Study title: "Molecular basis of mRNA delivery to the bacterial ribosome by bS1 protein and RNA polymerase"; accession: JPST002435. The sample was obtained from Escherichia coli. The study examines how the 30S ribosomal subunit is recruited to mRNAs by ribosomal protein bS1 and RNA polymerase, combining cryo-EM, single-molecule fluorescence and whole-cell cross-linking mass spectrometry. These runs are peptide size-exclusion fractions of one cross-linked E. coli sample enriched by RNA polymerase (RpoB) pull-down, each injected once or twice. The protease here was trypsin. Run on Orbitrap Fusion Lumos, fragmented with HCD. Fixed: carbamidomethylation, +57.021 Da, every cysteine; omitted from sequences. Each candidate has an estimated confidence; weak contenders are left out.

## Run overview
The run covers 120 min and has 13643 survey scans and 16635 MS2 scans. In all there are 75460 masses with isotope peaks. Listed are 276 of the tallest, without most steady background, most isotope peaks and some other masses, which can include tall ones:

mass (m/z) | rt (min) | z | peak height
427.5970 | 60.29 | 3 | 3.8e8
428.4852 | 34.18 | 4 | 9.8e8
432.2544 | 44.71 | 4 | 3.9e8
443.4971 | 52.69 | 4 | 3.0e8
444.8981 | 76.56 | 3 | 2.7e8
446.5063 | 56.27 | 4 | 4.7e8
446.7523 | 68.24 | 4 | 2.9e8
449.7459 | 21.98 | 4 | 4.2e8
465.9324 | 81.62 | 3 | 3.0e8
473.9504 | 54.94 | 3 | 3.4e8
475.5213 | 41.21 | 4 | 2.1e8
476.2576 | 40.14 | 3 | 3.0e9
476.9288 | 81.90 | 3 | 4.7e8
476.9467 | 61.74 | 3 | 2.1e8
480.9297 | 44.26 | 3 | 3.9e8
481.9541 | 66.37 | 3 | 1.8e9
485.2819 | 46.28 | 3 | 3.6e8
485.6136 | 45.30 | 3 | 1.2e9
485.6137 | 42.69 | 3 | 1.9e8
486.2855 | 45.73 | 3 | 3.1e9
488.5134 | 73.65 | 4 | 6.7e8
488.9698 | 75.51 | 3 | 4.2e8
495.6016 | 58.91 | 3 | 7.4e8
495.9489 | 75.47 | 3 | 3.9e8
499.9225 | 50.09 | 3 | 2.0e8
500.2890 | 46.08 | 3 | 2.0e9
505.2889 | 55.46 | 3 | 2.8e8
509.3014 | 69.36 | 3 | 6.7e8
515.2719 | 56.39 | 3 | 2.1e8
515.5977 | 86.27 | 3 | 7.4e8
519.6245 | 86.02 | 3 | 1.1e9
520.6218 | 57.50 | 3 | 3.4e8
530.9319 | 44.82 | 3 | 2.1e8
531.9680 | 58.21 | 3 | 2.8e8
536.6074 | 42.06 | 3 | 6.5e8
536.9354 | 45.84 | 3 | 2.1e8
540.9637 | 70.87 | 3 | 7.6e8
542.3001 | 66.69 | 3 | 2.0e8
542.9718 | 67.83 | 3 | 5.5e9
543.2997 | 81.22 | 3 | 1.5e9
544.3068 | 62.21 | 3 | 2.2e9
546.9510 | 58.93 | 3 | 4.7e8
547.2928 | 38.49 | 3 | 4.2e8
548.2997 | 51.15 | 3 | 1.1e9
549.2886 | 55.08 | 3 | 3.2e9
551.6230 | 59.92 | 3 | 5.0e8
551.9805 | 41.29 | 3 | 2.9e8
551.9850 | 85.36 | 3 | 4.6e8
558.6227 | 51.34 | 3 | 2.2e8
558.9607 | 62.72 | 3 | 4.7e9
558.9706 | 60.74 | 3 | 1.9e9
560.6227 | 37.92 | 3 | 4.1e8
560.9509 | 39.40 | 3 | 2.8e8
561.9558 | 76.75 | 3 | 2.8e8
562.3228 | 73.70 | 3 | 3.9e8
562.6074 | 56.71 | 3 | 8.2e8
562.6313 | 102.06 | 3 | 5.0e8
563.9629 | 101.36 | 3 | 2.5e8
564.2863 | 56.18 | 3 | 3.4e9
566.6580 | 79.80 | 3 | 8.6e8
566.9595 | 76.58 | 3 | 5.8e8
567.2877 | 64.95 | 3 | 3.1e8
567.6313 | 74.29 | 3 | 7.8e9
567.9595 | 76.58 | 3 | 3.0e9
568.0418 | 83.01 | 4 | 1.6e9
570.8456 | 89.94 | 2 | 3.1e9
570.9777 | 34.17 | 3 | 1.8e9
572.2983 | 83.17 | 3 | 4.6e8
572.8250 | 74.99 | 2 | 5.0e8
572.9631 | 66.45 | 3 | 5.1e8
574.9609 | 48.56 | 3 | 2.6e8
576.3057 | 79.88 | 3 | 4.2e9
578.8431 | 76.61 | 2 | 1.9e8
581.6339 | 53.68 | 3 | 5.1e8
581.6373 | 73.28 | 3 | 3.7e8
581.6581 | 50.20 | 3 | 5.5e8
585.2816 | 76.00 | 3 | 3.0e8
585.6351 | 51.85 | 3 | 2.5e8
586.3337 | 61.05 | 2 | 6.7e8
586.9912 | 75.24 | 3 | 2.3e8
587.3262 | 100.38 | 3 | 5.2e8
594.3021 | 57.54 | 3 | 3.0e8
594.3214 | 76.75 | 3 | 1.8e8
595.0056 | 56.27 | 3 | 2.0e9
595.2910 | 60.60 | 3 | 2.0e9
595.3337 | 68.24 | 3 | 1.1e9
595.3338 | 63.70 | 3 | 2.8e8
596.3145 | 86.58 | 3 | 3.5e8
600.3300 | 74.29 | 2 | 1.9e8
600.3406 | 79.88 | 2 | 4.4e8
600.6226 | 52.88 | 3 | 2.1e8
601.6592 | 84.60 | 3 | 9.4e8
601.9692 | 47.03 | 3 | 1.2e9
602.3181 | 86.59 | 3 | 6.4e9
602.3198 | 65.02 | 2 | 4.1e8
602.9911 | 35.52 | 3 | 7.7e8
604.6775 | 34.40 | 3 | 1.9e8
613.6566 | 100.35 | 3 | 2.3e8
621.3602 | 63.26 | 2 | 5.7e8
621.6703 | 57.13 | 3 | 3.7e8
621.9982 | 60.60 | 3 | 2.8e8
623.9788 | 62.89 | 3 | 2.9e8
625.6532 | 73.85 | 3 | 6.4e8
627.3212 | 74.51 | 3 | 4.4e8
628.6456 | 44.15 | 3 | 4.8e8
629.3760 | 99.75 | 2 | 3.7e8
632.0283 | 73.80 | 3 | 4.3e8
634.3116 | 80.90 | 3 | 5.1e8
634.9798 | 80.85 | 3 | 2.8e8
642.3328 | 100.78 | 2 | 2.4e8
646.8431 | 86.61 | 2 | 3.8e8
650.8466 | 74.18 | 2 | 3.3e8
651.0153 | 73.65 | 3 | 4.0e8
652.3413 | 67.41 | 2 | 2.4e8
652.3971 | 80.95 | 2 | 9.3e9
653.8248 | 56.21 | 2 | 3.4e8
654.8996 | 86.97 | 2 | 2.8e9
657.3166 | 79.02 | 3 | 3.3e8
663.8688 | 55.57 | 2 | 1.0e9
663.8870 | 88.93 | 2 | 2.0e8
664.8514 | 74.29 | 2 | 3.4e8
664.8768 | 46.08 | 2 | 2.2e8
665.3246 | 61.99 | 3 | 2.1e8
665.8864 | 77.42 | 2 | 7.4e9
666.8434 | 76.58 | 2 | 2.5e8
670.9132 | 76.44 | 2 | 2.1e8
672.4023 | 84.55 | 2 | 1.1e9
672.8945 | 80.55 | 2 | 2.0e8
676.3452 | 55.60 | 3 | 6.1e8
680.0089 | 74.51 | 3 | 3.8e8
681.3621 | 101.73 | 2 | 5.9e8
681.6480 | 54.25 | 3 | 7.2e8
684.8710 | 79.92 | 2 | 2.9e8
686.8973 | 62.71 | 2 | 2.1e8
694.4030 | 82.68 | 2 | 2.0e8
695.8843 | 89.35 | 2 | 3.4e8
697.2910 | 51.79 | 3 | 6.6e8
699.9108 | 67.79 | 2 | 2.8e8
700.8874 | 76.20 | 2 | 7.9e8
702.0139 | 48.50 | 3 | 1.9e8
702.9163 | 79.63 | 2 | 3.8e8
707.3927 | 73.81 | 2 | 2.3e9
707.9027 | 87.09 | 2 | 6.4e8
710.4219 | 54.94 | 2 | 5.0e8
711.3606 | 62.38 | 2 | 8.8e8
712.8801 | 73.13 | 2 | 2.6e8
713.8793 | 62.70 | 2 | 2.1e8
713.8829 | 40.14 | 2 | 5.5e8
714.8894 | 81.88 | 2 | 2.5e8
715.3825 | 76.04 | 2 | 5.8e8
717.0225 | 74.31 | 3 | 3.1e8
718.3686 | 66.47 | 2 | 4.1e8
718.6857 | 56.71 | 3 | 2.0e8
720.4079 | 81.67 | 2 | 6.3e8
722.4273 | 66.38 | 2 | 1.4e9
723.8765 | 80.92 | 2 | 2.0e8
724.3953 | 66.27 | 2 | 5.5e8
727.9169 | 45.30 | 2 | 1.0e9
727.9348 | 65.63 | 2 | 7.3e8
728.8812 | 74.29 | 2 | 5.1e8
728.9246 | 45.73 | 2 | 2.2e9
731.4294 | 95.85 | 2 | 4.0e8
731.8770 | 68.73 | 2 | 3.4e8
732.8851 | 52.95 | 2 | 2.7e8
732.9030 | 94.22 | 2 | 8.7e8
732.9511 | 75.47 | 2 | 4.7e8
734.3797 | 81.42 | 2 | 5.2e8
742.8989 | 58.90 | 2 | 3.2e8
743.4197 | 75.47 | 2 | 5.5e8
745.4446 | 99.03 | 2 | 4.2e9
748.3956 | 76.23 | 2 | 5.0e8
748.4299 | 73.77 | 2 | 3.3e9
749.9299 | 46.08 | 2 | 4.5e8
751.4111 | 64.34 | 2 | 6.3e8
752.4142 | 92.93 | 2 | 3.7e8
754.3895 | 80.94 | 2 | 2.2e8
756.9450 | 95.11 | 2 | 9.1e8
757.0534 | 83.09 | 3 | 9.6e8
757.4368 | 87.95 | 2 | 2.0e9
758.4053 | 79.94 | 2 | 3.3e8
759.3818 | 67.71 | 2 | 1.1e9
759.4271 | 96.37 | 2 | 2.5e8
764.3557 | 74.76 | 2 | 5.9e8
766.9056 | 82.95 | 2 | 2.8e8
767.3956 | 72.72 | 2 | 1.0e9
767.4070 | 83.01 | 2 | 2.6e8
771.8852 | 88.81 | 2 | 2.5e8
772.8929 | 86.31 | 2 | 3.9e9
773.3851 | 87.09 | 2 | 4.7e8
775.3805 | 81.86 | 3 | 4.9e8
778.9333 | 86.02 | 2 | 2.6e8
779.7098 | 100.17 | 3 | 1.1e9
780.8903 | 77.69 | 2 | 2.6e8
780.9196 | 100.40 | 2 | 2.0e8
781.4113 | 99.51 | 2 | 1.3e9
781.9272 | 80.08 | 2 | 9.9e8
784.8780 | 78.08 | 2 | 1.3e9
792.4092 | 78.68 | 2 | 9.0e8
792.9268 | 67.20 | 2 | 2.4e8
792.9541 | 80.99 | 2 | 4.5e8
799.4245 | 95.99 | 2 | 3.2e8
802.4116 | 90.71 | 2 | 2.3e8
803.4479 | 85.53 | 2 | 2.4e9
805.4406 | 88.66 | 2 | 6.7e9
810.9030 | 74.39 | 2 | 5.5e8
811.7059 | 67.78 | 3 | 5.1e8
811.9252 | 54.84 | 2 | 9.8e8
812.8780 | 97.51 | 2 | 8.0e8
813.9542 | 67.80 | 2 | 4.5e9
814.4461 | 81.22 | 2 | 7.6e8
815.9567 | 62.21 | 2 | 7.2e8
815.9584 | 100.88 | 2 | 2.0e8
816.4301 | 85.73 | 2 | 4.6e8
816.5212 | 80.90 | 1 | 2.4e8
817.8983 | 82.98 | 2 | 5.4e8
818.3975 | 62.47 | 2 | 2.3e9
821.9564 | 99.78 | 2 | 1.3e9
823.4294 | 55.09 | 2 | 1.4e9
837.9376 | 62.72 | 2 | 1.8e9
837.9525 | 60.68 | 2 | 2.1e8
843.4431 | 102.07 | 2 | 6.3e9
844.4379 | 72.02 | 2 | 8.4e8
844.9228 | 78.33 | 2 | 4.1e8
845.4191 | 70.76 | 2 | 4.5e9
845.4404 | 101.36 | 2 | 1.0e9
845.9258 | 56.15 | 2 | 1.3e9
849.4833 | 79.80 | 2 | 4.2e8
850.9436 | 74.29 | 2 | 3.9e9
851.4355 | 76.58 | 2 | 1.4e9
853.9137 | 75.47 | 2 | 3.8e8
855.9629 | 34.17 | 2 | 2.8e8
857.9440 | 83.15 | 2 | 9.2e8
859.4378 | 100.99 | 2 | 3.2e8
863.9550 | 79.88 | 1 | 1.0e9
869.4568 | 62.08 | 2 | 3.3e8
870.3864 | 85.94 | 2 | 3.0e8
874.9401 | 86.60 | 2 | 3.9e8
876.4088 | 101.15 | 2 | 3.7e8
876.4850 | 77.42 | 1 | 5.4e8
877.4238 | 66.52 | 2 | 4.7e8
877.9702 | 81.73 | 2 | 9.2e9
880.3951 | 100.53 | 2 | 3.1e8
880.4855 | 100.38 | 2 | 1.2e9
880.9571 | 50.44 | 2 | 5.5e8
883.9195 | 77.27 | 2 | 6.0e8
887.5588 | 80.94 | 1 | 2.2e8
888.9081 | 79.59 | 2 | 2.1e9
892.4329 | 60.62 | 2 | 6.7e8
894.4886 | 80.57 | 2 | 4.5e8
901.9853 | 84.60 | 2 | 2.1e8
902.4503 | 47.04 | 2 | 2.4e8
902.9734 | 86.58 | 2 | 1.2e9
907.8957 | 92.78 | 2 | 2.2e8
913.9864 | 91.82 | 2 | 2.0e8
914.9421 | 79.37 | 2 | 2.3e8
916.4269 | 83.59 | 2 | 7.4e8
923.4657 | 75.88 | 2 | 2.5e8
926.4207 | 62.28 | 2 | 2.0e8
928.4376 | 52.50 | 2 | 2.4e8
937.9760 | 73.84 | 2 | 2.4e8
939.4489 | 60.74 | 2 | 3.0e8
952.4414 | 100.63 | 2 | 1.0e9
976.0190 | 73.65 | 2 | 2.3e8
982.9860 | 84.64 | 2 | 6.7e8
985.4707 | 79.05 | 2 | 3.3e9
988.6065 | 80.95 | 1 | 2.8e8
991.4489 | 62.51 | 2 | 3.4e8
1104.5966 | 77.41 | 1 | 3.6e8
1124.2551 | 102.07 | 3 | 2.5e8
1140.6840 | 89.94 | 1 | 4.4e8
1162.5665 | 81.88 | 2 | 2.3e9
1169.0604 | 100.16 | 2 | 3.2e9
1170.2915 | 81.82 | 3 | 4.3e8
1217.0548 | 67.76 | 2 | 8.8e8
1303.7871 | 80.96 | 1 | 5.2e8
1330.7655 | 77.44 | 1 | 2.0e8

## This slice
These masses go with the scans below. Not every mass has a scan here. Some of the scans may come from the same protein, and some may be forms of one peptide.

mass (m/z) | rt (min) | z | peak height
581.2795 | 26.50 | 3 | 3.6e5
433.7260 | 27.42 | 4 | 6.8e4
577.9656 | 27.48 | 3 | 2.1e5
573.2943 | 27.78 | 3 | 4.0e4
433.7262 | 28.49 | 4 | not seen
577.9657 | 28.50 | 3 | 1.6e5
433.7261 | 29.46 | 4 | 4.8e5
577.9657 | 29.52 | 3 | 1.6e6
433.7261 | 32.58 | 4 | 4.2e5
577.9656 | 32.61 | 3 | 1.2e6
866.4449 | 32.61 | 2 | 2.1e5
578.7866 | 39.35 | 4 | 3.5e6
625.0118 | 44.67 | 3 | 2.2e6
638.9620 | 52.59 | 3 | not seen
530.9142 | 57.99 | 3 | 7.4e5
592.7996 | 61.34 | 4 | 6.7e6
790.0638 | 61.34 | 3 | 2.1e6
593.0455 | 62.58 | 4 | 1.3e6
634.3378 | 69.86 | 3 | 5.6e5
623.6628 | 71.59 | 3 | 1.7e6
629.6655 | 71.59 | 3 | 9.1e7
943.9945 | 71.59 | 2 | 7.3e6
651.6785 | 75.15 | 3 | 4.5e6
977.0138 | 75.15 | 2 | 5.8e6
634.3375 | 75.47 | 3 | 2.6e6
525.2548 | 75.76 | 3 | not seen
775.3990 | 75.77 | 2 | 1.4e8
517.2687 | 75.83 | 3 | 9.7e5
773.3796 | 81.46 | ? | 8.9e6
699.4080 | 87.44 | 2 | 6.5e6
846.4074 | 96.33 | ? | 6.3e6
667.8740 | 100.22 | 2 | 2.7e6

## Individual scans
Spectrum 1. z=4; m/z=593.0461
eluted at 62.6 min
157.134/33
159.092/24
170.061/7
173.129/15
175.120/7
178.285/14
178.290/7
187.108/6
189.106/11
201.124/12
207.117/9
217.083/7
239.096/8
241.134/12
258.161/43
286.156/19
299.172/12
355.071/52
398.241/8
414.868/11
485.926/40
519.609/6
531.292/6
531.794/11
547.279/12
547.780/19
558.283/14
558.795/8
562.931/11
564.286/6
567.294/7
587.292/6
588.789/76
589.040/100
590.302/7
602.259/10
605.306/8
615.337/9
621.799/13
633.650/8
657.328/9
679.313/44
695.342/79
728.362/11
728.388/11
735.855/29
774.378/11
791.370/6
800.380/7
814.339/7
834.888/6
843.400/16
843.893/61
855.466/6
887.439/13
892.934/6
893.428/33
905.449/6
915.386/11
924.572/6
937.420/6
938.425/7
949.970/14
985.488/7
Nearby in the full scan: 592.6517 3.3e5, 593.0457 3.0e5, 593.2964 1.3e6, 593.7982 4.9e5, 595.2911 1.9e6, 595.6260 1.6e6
Identified fragments:
605.31  y5
564.29  y9^2
621.80  y10^2
414.87  y10^3
679.31  y11^2
735.86  y12^2
800.38  y13^2
843.89  y14^2
562.93  y14^3
893.43  y15^2
949.97  y16^2
633.65  y16^3
985.49  y17^2
657.33  y17^3
695.34  y18^3
728.36  y19^3
286.16  b2
587.29  y5-H2O
791.37  y13-H2O^2
834.89  y14-H2O^2
567.29  b5-NH3
258.16  a2
588.79  prec-NH3^4
187.11  int. VS
217.08  int. SE
299.17  int. NAL
398.24  int. VNAL
159.09  Imm-W
589.04  prec-NH3^4 iso1
Suggested sequence: WVNALVSELN(deam)DKEQHGSQWK
Assignment confidence: high
Close rivals: nothing close

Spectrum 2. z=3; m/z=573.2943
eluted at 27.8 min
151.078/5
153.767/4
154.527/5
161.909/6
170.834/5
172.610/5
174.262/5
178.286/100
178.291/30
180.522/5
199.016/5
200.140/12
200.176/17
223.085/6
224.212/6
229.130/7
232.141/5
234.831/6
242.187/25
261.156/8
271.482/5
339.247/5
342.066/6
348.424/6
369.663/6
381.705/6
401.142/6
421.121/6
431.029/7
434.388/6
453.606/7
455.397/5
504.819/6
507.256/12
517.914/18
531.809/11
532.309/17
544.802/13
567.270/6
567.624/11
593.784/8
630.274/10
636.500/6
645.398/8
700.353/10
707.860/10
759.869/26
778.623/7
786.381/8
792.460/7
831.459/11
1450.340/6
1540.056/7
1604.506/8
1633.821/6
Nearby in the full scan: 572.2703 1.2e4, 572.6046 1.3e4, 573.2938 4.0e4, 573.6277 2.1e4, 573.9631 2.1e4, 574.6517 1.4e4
Identified fragments:
261.16  y2
532.31  y5
645.40  y6
831.46  y8
544.80  y10^2
759.87  y14^2
200.14  b2
630.27  b6
593.78  b11^2
786.38  b15^2
Suggested sequence: AKDEADEKDAIATVNK
Assignment confidence: fairly high
Close rivals: nothing close

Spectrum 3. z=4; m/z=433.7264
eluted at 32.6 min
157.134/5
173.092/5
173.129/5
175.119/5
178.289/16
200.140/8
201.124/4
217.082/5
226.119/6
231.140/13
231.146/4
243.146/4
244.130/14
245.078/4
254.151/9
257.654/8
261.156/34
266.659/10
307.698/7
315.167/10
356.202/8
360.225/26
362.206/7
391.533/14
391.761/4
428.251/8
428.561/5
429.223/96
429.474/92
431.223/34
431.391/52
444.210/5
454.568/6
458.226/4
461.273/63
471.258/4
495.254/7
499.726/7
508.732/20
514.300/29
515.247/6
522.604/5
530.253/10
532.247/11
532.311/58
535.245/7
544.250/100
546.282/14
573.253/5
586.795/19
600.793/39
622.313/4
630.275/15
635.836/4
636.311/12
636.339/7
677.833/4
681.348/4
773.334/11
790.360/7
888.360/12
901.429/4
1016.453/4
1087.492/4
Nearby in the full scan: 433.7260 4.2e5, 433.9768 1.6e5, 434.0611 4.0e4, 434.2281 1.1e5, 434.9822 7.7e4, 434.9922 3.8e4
Compared with scan 2, this peptide measures about 14.02 Da heavier. Shared peaks include scan 2's b2, b6, y2 and y5. Shifted by that mass, divided by the ion's charge: scan 2's b11^2 to 600.79.
Identified fragments:
261.16  y2
360.23  y3
461.27  y4
231.14  y4^2
532.31  y5
266.66  y5^2
200.14  b2
315.17  b3
444.21  b4
515.25  b5
630.28  b6
773.33  b7
901.43  b8
1016.45  b9
508.73  b9^2
1087.49  b10
544.25  b10^2
600.79  b11^2
636.31  b12^2
458.23  b13^3
243.15  y2-H2O
244.13  y2-NH3
514.30  y5-H2O
257.65  y5-H2O^2
635.84  y12-H2O^2
499.73  b9-H2O^2
535.25  b10-H2O^2
677.83  b13-H2O^2
429.22  prec-H2O^4
173.09  int. AT
173.13  int. TV-CO
201.12  int. TV
217.08  int. DE-CO
245.08  int. DE
428.25  int. KDAI
429.47  prec-H2O^4 iso1
Suggested sequence: AKDEADE(me)KDAIATVNK
Assignment confidence: fairly high
Close rivals: nothing close

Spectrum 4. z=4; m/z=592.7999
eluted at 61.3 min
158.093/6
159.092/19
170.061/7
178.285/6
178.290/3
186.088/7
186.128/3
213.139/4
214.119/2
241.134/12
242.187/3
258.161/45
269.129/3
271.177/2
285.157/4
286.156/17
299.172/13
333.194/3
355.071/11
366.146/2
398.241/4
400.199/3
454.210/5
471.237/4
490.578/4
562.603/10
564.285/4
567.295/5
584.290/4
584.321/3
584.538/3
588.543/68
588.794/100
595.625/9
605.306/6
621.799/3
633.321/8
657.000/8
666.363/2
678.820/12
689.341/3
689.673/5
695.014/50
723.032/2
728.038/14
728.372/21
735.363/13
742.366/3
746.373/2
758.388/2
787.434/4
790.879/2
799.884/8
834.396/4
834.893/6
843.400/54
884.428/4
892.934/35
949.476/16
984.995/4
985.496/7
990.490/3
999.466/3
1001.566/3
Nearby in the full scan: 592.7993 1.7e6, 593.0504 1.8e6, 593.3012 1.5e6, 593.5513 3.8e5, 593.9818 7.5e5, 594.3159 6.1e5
Compared with scan 1, the neutral mass is about 0.98 Da lighter. Shared peaks include that scan's b2, y5, y9^2 and y10^2. Shifted by that mass, divided by the ion's charge: that scan's y11^2 to 678.82, y12^2 to 735.36, y13^2 to 799.88, y14^2 to 843.40, y14^3 to 562.60.
Identified fragments:
333.19  y2
605.31  y5
742.37  y6
999.47  y8
564.29  y9^2
621.80  y10^2
678.82  y11^2
735.36  y12^2
490.58  y12^3
799.88  y13^2
843.40  y14^2
562.60  y14^3
892.93  y15^2
595.63  y15^3
949.48  y16^2
633.32  y16^3
985.00  y17^2
657.00  y17^3
695.01  y18^3
728.04  y19^3
286.16  b2
400.20  b3
471.24  b4
584.32  b5
790.88  y13-H2O^2
834.40  y14-H2O^2
834.89  y14-NH3^2
884.43  y15-NH3^2
454.21  b4-NH3
567.30  b5-NH3
666.36  b6-NH3
258.16  a2
588.54  prec-NH3^4
158.09  int. NA-CO
186.09  int. NA
214.12  int. VN
285.16  int. VNA
299.17  int. NAL
398.24  int. VNAL
159.09  Imm-W
588.79  prec-NH3^4 iso1
728.37  y19^3 iso1
985.50  y17^2 iso1
Suggested sequence: WVNALVSELNDKEQHGSQWK
Assignment confidence: high
Close rivals: nothing close

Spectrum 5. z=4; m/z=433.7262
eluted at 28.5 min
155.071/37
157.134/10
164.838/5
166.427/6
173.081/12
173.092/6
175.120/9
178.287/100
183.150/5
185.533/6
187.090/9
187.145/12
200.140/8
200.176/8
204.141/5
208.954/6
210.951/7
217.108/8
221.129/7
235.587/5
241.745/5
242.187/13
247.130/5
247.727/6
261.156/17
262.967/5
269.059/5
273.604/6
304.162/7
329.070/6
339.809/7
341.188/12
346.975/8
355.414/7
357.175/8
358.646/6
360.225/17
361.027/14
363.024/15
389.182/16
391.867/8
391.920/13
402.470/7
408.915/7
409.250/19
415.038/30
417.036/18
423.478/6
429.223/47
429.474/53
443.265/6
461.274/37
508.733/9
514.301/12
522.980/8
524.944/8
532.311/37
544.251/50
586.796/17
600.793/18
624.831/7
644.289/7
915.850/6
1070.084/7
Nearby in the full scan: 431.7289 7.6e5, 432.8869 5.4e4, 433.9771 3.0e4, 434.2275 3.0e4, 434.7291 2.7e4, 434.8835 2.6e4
Identified fragments: nothing assigned
Suggested sequence: no confident match

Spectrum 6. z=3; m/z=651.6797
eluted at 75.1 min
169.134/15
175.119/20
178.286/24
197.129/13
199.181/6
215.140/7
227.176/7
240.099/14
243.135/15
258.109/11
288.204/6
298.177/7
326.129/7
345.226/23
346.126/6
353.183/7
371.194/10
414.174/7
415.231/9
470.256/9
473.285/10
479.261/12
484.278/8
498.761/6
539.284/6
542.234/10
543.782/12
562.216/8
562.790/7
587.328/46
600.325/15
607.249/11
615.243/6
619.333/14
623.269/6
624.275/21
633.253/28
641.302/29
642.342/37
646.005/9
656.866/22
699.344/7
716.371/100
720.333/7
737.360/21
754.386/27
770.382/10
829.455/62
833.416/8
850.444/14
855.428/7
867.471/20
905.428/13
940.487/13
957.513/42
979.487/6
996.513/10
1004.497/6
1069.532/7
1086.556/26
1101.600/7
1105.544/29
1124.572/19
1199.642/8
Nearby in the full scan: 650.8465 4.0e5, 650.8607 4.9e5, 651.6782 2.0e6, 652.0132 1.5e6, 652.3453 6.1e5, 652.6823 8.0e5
Identified fragments:
175.12  y1
288.20  y2
345.23  y3
473.29  y4
587.33  y5
716.37  y6
829.46  y7
415.23  y7^2
957.51  y8
479.26  y8^2
1086.56  y9
543.78  y9^2
1199.64  y10
600.33  y10^2
656.87  y11^2
414.17  b4
542.23  b5
641.30  b6
754.39  b7
867.47  b8
996.51  b9
1124.57  b10
699.34  y6-NH3
940.49  y8-NH3
470.26  y8-H2O^2
1069.53  y9-NH3
624.28  b6-NH3
737.36  b7-NH3
850.44  b8-NH3
979.49  b9-NH3
646.01  prec-NH3^3
199.18  int. LL-CO
215.14  int. LE-CO
227.18  int. LL
240.10  int. EQ-H2O
243.14  int. LE
258.11  int. EQ
353.18  int. LEQ-H2O
371.19  int. LEQ
484.28  int. LLEQ
Suggested sequence: GNNQQVLLEQLENQGIR
Assignment confidence: high
Close rivals: nothing close

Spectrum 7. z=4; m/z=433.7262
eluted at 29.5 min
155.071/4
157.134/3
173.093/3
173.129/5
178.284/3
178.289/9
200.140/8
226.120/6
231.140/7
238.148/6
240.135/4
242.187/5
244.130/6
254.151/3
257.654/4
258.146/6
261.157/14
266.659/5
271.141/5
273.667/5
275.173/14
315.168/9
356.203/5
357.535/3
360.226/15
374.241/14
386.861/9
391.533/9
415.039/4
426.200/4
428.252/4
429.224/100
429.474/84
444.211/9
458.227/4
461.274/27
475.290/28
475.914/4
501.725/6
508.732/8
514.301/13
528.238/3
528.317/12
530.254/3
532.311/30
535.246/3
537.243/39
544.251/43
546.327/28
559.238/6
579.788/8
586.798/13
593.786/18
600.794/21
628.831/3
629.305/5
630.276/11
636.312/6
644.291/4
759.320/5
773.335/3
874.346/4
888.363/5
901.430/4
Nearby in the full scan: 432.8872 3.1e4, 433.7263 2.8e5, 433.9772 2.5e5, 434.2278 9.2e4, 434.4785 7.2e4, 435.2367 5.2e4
Identified fragments: nothing assigned
Suggested sequence: not identified

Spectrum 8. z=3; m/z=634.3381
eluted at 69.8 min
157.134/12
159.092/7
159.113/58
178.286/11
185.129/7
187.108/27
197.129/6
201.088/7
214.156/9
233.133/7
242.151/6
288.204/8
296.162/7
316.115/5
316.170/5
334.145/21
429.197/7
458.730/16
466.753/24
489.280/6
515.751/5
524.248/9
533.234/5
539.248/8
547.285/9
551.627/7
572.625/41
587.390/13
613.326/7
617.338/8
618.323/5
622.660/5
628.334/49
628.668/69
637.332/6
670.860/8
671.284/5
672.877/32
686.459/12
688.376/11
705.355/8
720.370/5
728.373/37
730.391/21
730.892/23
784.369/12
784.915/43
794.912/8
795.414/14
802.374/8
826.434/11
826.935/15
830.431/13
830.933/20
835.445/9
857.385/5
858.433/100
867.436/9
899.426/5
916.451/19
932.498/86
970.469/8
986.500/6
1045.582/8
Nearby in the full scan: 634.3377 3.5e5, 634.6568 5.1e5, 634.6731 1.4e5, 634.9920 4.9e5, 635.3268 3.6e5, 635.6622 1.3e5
Identified fragments:
587.39  y5
686.46  y6
672.88  y11^2
730.39  y12^2
794.91  y13^2
830.43  y14^2
242.15  b2
296.16  b3-NH3
539.25  b5-H2O
214.16  a2
628.33  prec-H2O^3
628.67  prec-NH3^3
316.12  int. AED
429.20  int. LAED
159.09  Imm-W
730.89  y12^2 iso1
795.41  y13^2 iso1
830.93  y14^2 iso1
Suggested sequence: QLAEDPFNNWVALNK(me)K
Assignment confidence: very low
Close rivals: nothing close

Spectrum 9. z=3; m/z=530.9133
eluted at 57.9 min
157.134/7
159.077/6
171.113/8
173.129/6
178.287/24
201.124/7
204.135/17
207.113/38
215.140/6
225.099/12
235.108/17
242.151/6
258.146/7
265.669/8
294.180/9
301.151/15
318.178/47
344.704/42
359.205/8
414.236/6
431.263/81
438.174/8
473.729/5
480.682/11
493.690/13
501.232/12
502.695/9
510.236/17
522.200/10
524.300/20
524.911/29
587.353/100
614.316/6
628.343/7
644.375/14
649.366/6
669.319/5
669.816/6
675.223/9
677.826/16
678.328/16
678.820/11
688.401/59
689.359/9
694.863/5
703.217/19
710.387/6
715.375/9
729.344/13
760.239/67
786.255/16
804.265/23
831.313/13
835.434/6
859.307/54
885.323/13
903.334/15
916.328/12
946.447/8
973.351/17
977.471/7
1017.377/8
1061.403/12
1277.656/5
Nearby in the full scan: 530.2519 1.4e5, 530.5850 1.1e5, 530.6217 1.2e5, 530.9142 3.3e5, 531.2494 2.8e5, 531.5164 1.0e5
Identified fragments:
204.14  y2
318.18  y3
431.26  y4
265.67  y5^2
587.35  y6
294.18  y6^2
688.40  y7
344.70  y7^2
678.82  y13^2
235.11  b2
703.22  b6
804.27  b7
903.33  b8
1061.40  b10
301.15  y3-NH3
414.24  y4-NH3
669.82  y13-H2O^2
786.26  b7-H2O
885.32  b8-H2O
207.11  a2
675.22  a6
524.91  prec-H2O^3
159.08  int. TG
173.13  int. TV-CO
201.12  int. TV
258.15  int. VTG
Suggested sequence: AYEDAETVTGVINGK with an aluminium ion in place of three protons (+23.958 Da); the site is not settled
Assignment confidence: fairly high
Close rivals: nothing close

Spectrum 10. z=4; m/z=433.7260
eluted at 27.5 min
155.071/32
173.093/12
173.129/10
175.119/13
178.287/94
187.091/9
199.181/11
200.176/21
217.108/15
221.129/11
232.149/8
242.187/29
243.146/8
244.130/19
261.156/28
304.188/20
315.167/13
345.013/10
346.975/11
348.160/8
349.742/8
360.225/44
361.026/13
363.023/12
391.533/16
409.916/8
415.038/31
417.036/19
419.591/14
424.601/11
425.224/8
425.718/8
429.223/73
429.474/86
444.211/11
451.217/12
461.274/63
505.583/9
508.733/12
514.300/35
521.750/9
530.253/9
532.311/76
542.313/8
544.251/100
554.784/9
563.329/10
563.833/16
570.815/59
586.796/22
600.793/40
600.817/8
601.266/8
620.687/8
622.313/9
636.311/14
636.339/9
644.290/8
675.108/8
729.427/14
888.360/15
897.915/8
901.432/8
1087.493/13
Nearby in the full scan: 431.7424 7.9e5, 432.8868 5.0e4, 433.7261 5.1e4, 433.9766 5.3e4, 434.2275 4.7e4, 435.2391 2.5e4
Identified fragments: nothing assigned
Suggested sequence: unidentified

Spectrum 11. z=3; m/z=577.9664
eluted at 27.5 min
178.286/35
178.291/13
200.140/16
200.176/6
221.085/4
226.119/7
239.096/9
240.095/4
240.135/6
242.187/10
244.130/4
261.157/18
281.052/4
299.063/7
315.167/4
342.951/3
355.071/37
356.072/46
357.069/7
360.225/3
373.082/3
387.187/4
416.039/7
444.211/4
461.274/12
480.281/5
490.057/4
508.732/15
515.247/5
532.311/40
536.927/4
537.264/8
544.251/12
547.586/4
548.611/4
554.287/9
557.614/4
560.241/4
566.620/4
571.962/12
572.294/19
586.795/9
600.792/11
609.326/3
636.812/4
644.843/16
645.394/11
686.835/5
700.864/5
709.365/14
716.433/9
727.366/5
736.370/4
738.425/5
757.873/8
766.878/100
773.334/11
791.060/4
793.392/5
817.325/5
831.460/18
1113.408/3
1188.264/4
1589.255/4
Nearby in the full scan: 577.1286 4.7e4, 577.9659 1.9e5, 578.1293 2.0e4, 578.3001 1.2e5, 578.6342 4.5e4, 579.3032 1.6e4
Identified fragments: nothing assigned
Suggested sequence: no reliable match

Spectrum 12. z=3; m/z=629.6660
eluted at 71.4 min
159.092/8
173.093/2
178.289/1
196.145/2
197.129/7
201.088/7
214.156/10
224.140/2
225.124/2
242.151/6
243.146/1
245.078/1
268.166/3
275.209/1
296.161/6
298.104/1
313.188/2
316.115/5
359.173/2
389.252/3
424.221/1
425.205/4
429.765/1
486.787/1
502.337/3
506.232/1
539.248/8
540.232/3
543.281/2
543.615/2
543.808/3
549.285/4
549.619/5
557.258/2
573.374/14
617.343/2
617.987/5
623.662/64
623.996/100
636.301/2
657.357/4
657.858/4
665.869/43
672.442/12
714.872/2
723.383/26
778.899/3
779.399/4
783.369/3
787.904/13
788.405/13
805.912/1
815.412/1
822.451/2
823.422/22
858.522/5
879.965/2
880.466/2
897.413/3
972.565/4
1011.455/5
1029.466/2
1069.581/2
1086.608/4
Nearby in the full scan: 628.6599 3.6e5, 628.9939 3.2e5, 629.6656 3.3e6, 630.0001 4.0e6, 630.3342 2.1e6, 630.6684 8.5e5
Identified fragments:
275.21  y2
389.25  y3
502.34  y4
573.37  y5
672.44  y6
858.52  y7
429.77  y7^2
972.57  y8
486.79  y8^2
1086.61  y9
543.81  y9^2
617.34  y10^2
665.87  y11^2
723.38  y12^2
787.90  y13^2
823.42  y14^2
549.29  y14^3
879.97  y15^2
242.15  b2
313.19  b3
557.26  b5
1029.47  b9
1069.58  y9-NH3
657.36  y11-NH3^2
714.87  y12-NH3^2
778.90  y13-H2O^2
224.14  b2-H2O
225.12  b2-NH3
296.16  b3-NH3
424.22  b4-H2O
425.21  b4-NH3
539.25  b5-H2O
540.23  b5-NH3
636.30  b6-H2O
783.37  b7-H2O
897.41  b8-H2O
1011.46  b9-H2O
214.16  a2
623.66  prec-H2O^3
624.00  prec-NH3^3
173.09  int. AE-CO
201.09  int. AE
243.15  int. NK
245.08  int. ED
298.10  int. AED-H2O
316.12  int. AED
359.17  int. PFN
159.09  Imm-W
549.62  y14^3 iso1
657.86  y11-NH3^2 iso1
779.40  y13-H2O^2 iso1
788.41  y13^2 iso1
880.47  y15^2 iso1
Suggested sequence: QLAEDPFNNWVALNKK
Assignment confidence: high
Close rivals: nothing close

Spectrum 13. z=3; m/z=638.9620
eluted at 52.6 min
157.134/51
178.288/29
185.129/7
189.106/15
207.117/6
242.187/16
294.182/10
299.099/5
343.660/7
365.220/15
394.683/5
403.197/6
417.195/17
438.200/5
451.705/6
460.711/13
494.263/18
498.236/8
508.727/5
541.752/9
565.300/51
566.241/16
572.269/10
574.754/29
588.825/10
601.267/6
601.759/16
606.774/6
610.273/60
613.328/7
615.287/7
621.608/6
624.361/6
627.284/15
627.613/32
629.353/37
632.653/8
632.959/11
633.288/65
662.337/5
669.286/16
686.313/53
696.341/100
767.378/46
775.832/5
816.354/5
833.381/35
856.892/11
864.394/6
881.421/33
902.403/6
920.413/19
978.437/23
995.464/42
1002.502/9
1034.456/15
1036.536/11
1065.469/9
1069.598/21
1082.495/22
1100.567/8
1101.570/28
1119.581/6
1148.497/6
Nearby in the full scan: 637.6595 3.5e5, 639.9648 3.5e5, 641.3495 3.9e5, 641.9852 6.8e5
Identified fragments:
294.18  y2
365.22  y3
494.26  y4
565.30  y5
696.34  y6
767.38  y7
881.42  y8
995.46  y9
498.24  y9^2
1082.50  y10
541.75  y10^2
615.29  y11^2
572.27  b5
686.31  b6
343.66  b6^2
833.38  b7
417.20  b7^2
920.41  b8
460.71  b8^2
1034.46  b9
1148.50  b10
574.75  b10^2
610.27  b11^2
775.83  b14^2
864.39  y8-NH3
978.44  y9-NH3
1065.47  y10-NH3
606.77  y11-NH3^2
669.29  b6-NH3
816.35  b7-NH3
902.40  b8-H2O
451.71  b8-H2O^2
508.73  b9-H2O^2
566.24  b10-NH3^2
601.27  b11-H2O^2
601.76  b11-NH3^2
632.96  prec-H2O^3
633.29  prec-NH3^3
Suggested sequence: KQEDANFSNNAMAEAFK
Assignment confidence: high
Close rivals: nothing close

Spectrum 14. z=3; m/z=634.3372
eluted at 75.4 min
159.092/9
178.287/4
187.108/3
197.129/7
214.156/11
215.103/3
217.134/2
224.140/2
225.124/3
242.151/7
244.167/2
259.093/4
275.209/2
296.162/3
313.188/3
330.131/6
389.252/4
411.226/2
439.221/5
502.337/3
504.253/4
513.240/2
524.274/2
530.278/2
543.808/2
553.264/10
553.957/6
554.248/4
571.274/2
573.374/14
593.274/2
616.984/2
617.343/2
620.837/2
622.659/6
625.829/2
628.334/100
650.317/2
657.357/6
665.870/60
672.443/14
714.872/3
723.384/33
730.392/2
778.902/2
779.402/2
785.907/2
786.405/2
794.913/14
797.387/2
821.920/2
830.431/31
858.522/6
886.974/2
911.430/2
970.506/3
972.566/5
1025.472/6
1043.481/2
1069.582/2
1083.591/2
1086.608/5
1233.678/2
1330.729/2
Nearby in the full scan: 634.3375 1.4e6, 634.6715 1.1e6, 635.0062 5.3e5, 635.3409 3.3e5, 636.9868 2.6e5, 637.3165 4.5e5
Compared with scan 12, the neutral mass is about 14.01 Da heavier. The peaks in common include that scan's y6, y7, y8, y9, y9^2, y10^2, y11^2 and y12^2. Moved by the same mass, divided by the ion's charge: that scan's b5 to 571.27, b9 to 1043.48, y13^2 to 794.91, y14^2 to 830.43, y14^3 to 553.96.
Identified fragments:
275.21  y2
389.25  y3
502.34  y4
573.37  y5
672.44  y6
858.52  y7
972.57  y8
1086.61  y9
543.81  y9^2
1233.68  y10
617.34  y10^2
1330.73  y11
665.87  y11^2
723.38  y12^2
794.91  y13^2
530.28  y13^3
830.43  y14^2
553.96  y14^3
886.97  y15^2
242.15  b2
313.19  b3
571.27  b5
1043.48  b9
1069.58  y9-NH3
657.36  y11-NH3^2
714.87  y12-NH3^2
785.91  y13-H2O^2
786.41  y13-NH3^2
821.92  y14-NH3^2
224.14  b2-H2O
225.12  b2-NH3
296.16  b3-NH3
439.22  b4-NH3
553.26  b5-H2O
554.25  b5-NH3
650.32  b6-H2O
797.39  b7-H2O
911.43  b8-H2O
1025.47  b9-H2O
214.16  a2
628.33  prec-H2O^3
187.11  int. AE(me)-CO
215.10  int. AE(me)
259.09  int. E(me)D
330.13  int. AE(me)D
159.09  Imm-W
Suggested sequence: QLAE(me)DPFNNWVALNKK
Assignment confidence: fairly high
Close rivals: nothing close

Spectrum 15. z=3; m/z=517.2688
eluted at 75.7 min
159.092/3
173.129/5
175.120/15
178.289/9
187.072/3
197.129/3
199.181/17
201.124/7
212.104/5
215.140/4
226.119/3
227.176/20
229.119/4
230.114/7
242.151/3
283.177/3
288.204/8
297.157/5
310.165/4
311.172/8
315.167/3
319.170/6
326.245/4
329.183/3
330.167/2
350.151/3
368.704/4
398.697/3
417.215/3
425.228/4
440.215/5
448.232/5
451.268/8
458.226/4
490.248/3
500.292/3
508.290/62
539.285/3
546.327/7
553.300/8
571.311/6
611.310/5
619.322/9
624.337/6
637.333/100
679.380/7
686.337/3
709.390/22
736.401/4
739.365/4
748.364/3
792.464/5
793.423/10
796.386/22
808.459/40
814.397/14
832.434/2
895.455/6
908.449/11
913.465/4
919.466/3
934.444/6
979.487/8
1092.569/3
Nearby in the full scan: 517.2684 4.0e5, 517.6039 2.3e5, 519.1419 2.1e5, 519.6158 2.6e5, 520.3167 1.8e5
Identified fragments:
175.12  y1
288.20  y2
451.27  y3
508.29  y4
637.33  y5
319.17  y5^2
736.40  y6
368.70  y6^2
793.42  y7
908.45  y8
979.49  y9
490.25  y9^2
1092.57  y10
611.31  y11^2
230.11  b3
329.18  b4
458.23  b5
571.31  b6
814.40  b9
913.47  b10
619.32  y5-H2O
310.17  y5-H2O^2
212.10  b3-H2O
311.17  b4-H2O
440.22  b5-H2O
553.30  b6-H2O
624.34  b7-H2O
739.37  b8-H2O
796.39  b9-H2O
895.46  b10-H2O
173.13  int. TV-CO
187.07  int. AD
201.12  int. TV
229.12  int. VE
330.17  int. TVE
Suggested sequence: GATVELADGVEGYLR
Assignment confidence: high
Close rivals: nothing close

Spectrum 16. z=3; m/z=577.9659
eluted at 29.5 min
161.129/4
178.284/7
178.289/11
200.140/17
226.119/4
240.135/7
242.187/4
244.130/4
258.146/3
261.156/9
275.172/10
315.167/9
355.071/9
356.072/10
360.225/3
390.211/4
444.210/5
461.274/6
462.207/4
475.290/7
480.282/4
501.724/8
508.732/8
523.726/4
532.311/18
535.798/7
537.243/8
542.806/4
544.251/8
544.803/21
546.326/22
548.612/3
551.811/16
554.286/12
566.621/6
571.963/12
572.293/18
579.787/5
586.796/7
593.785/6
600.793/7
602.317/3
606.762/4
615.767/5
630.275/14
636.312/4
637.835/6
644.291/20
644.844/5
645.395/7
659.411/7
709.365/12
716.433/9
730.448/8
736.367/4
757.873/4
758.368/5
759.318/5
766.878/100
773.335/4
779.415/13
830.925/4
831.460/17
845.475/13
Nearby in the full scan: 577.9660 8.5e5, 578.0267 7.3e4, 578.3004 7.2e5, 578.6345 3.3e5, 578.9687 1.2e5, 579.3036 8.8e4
Identified fragments: nothing assigned
Suggested sequence: no reliable match

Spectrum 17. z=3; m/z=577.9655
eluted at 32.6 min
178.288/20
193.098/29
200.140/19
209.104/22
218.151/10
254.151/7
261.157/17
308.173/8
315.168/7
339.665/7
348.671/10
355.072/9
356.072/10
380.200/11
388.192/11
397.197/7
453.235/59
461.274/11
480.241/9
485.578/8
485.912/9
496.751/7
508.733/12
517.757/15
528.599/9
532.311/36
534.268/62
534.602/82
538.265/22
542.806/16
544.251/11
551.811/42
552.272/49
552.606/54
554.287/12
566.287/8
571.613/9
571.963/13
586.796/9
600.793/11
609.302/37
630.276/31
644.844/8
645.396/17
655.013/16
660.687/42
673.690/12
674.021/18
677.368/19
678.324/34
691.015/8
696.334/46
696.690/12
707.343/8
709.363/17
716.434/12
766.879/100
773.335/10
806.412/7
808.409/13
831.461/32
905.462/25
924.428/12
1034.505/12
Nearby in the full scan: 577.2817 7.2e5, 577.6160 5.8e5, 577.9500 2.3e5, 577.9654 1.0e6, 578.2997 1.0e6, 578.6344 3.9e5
The same neutral mass as scan 3, in a different charge state and at about the same time. Shared peaks include scan 3's b6, b7, b9^2, b10^2, b11^2, y2, y4 and y5.
Identified fragments:
261.16  y2
461.27  y4
532.31  y5
645.40  y6
716.43  y7
831.46  y8
551.81  y10^2
644.84  y12^2
709.36  y13^2
766.88  y14^2
554.29  y15^3
200.14  b2
315.17  b3
630.28  b6
773.34  b7
508.73  b9^2
544.25  b10^2
600.79  b11^2
542.81  y10-H2O^2
678.32  b13-NH3^2
571.96  prec-H2O^3
Suggested sequence: AKDEADE(me)KDAIATVNK
Assignment confidence: fairly high
Close rivals: nothing close

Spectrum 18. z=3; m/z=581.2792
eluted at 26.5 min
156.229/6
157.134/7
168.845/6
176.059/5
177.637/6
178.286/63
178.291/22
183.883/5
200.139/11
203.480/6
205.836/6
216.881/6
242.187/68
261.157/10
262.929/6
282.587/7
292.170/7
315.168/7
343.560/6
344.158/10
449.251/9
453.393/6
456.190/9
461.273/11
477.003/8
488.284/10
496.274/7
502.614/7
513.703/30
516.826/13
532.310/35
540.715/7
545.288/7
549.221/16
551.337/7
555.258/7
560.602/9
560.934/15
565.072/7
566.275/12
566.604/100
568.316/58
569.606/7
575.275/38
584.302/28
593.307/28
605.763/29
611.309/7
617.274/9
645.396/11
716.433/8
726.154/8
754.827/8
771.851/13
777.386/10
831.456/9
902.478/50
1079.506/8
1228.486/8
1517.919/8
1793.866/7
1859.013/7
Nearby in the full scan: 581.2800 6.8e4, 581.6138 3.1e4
Compared with scan 2, the neutral mass is about 23.95 Da heavier. The peaks in common include that scan's b2, y2, y5, y6 and y8. Shifted by that mass, divided by the ion's charge: that scan's b11^2 to 605.76, y14^2 to 771.85.
Identified fragments:
261.16  y2
461.27  y4
532.31  y5
645.40  y6
716.43  y7
831.46  y8
771.85  y14^2
200.14  b2
315.17  b3
456.19  b8^2
513.70  b9^2
549.22  b10^2
605.76  b11^2
593.31  y11-H2O^2
575.28  prec-H2O^3
Suggested sequence: AKDEADEKDAIATVNK plus an aluminium ion in place of three protons (+23.958 Da), site not determined
Assignment confidence: fairly high
Close rivals: nothing close

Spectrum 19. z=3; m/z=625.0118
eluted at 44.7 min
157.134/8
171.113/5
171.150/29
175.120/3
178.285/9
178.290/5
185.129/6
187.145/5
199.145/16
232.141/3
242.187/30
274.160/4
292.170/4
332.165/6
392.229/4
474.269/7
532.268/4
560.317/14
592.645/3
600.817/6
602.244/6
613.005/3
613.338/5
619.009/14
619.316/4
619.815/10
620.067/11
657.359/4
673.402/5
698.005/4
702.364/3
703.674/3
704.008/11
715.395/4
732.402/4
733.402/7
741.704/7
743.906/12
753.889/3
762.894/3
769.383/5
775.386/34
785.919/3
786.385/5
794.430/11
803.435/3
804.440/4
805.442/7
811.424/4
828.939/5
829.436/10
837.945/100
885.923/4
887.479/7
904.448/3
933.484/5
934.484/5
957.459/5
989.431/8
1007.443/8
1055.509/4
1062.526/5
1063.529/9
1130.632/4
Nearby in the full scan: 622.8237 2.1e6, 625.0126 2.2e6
Identified fragments:
175.12  y1
232.14  y2
560.32  y5
673.40  y6
1130.63  y10
715.40  y13^2
743.91  y14^2
794.43  y15^2
837.95  y16^2
887.48  y17^2
199.15  b2
600.82  b12^2
657.36  b13^2
785.92  y15-NH3^2
828.94  y16-H2O^2
829.44  y16-NH3^2
171.15  a2
619.01  prec-H2O^3
Suggested sequence: VVSTGGELNKNTLSLQGR
Assignment confidence: high
Close rivals: nothing close

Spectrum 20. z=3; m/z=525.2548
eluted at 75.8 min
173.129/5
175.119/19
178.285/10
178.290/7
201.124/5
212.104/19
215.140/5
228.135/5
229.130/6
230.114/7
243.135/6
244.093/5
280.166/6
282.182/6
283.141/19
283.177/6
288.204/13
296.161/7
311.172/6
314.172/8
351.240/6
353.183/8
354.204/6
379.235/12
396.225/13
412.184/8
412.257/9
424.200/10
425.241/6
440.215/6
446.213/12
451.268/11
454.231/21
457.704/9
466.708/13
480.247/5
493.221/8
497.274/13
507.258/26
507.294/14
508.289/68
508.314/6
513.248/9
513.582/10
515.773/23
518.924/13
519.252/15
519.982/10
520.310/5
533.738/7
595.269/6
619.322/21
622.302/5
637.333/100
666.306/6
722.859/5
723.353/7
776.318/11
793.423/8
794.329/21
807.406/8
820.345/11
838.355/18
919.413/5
Against scan 15, the neutral mass is about 23.96 Da heavier. Shared peaks include that scan's b3, y1, y2, y3, y4, y5 and y7. Moved by the same mass: scan 15's b9 to 838.36.
Identified fragments:
175.12  y1
288.20  y2
451.27  y3
508.29  y4
637.33  y5
793.42  y7
466.71  y8^2
723.35  y13^2
230.11  b3
838.36  b9
619.32  y5-H2O
457.70  y8-H2O^2
493.22  y9-H2O^2
212.10  b3-H2O
311.17  b4-H2O
440.22  b5-H2O
820.35  b9-H2O
919.41  b10-H2O
519.25  prec-H2O^3
173.13  int. TV-CO
201.12  int. TV
215.14  int. EL-CO
243.14  int. EL
296.16  int. ELA-H2O
314.17  int. ELA
Suggested sequence: GATVELADGVEGYLR with an aluminium ion in place of three protons (+23.958 Da); the site is not settled
Assignment confidence: fairly high
Close rivals: nothing close

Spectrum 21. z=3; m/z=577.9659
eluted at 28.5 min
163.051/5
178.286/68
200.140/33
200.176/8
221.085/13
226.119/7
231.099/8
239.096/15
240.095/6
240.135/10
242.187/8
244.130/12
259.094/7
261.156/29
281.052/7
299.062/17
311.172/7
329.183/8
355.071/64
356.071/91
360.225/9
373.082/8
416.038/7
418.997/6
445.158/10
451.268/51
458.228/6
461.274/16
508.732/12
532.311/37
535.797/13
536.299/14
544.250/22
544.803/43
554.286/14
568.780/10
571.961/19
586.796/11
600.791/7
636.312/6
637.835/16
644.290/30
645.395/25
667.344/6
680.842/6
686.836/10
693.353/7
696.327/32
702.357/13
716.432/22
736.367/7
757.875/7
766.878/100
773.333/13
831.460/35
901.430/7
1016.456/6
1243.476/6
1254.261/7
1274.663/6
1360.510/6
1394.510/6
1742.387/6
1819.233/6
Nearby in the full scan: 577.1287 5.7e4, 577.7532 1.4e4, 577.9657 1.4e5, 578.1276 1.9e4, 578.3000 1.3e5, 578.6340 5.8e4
Identified fragments: nothing assigned
Suggested sequence: unassigned

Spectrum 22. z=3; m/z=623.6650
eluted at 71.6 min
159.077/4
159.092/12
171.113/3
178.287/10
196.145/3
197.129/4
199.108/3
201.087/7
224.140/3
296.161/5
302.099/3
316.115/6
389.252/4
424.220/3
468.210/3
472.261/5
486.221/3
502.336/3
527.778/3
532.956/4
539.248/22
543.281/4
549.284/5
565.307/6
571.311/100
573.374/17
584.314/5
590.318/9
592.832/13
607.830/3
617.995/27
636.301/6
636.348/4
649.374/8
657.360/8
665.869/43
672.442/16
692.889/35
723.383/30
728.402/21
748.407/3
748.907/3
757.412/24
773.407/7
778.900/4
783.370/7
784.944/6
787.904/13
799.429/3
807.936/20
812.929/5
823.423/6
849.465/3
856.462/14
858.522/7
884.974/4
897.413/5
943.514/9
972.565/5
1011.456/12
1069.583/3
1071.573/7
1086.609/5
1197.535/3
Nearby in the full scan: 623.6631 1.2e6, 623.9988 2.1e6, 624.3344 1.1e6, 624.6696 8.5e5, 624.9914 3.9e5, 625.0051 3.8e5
Identified fragments: nothing assigned
Suggested sequence: unknown

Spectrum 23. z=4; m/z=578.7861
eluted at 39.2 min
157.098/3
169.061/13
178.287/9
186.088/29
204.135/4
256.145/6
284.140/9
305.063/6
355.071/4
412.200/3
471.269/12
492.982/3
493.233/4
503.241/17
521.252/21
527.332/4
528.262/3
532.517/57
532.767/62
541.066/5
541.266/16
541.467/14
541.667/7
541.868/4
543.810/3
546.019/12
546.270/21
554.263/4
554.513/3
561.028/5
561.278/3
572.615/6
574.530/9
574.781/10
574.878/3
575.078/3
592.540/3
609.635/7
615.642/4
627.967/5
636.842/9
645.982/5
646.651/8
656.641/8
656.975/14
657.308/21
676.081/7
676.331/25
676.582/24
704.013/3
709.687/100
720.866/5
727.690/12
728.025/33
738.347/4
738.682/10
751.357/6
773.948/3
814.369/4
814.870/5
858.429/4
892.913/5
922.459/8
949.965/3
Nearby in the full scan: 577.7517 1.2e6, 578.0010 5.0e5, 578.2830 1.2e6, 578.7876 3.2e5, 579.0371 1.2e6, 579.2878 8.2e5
Identified fragments:
204.14  y2
720.87  y13^2
858.43  y15^2
922.46  y16^2
709.69  y18^3
532.52  y18^4
561.03  y19^4
186.09  b2
169.06  b2-NH3
574.53  prec-NH3^4
412.20  int. PWQ
532.77  y18^4 iso1
561.28  y19^4 iso1
574.78  prec-NH3^4 iso1
Suggested sequence: ANPWQQFAETHNKGDRVEGK
Assignment confidence: fairly high
Close rivals: nothing close

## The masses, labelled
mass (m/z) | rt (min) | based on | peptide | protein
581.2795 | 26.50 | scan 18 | AKDEADEKDAIATVNK and an aluminium ion in place of three protons (+23.958 Da), position not fixed by the fragments | rpsA
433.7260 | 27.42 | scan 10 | unassigned | -
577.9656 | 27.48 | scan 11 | unassigned | -
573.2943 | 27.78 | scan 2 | AKDEADEKDAIATVNK | rpsA
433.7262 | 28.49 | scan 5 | unassigned | -
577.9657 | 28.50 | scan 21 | unassigned | -
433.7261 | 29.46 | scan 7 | unassigned | -
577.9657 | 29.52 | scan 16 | unassigned | -
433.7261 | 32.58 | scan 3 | AKDEADE(me)KDAIATVNK | rpsA
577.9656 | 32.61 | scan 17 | AKDEADE(me)KDAIATVNK | rpsA
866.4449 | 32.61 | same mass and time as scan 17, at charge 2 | AKDEADE(me)KDAIATVNK | rpsA
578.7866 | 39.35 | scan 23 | ANPWQQFAETHNKGDRVEGK | rpsA
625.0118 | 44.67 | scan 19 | VVSTGGELNKNTLSLQGR | ydjF
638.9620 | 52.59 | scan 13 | KQEDANFSNNAMAEAFK | rpsA
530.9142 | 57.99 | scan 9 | AYEDAETVTGVINGK plus an aluminium ion in place of three protons (+23.958 Da), site not determined | rpsA
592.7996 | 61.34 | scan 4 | WVNALVSELNDKEQHGSQWK | gyrB
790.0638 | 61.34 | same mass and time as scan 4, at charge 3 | WVNALVSELNDKEQHGSQWK | gyrB
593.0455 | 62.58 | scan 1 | WVNALVSELN(deam)DKEQHGSQWK | gyrB
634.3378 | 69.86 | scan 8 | QLAEDPFNNWVALNK(me)K (only a guess) | rpsA, if the peptide is right
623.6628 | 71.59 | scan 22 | unassigned | -
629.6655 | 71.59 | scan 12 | QLAEDPFNNWVALNKK | rpsA
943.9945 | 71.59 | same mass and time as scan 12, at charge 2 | QLAEDPFNNWVALNKK | rpsA
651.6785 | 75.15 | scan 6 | GNNQQVLLEQLENQGIR | ycbX
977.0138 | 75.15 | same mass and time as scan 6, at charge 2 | GNNQQVLLEQLENQGIR | ycbX
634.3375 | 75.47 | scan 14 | QLAE(me)DPFNNWVALNKK | rpsA
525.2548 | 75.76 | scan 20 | GATVELADGVEGYLR, carrying an aluminium ion in place of three protons (+23.958 Da) at an undetermined site | rpsA
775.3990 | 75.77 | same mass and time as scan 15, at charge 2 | GATVELADGVEGYLR | rpsA
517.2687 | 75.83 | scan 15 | GATVELADGVEGYLR | rpsA
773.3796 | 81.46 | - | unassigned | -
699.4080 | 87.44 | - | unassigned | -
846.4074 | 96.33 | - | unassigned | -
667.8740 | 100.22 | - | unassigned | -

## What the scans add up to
- Scans 2, 3, 9, 12, 13, 14, 15, 17, 18, 20 and 23: 6 peptides of Small ribosomal subunit protein bS1 (rpsA, P0AG69). These scans cover residues 101-115, 351-370, 435-450, 465-479 and 521-552 of its 557 residues. Scan 8 may belong here too.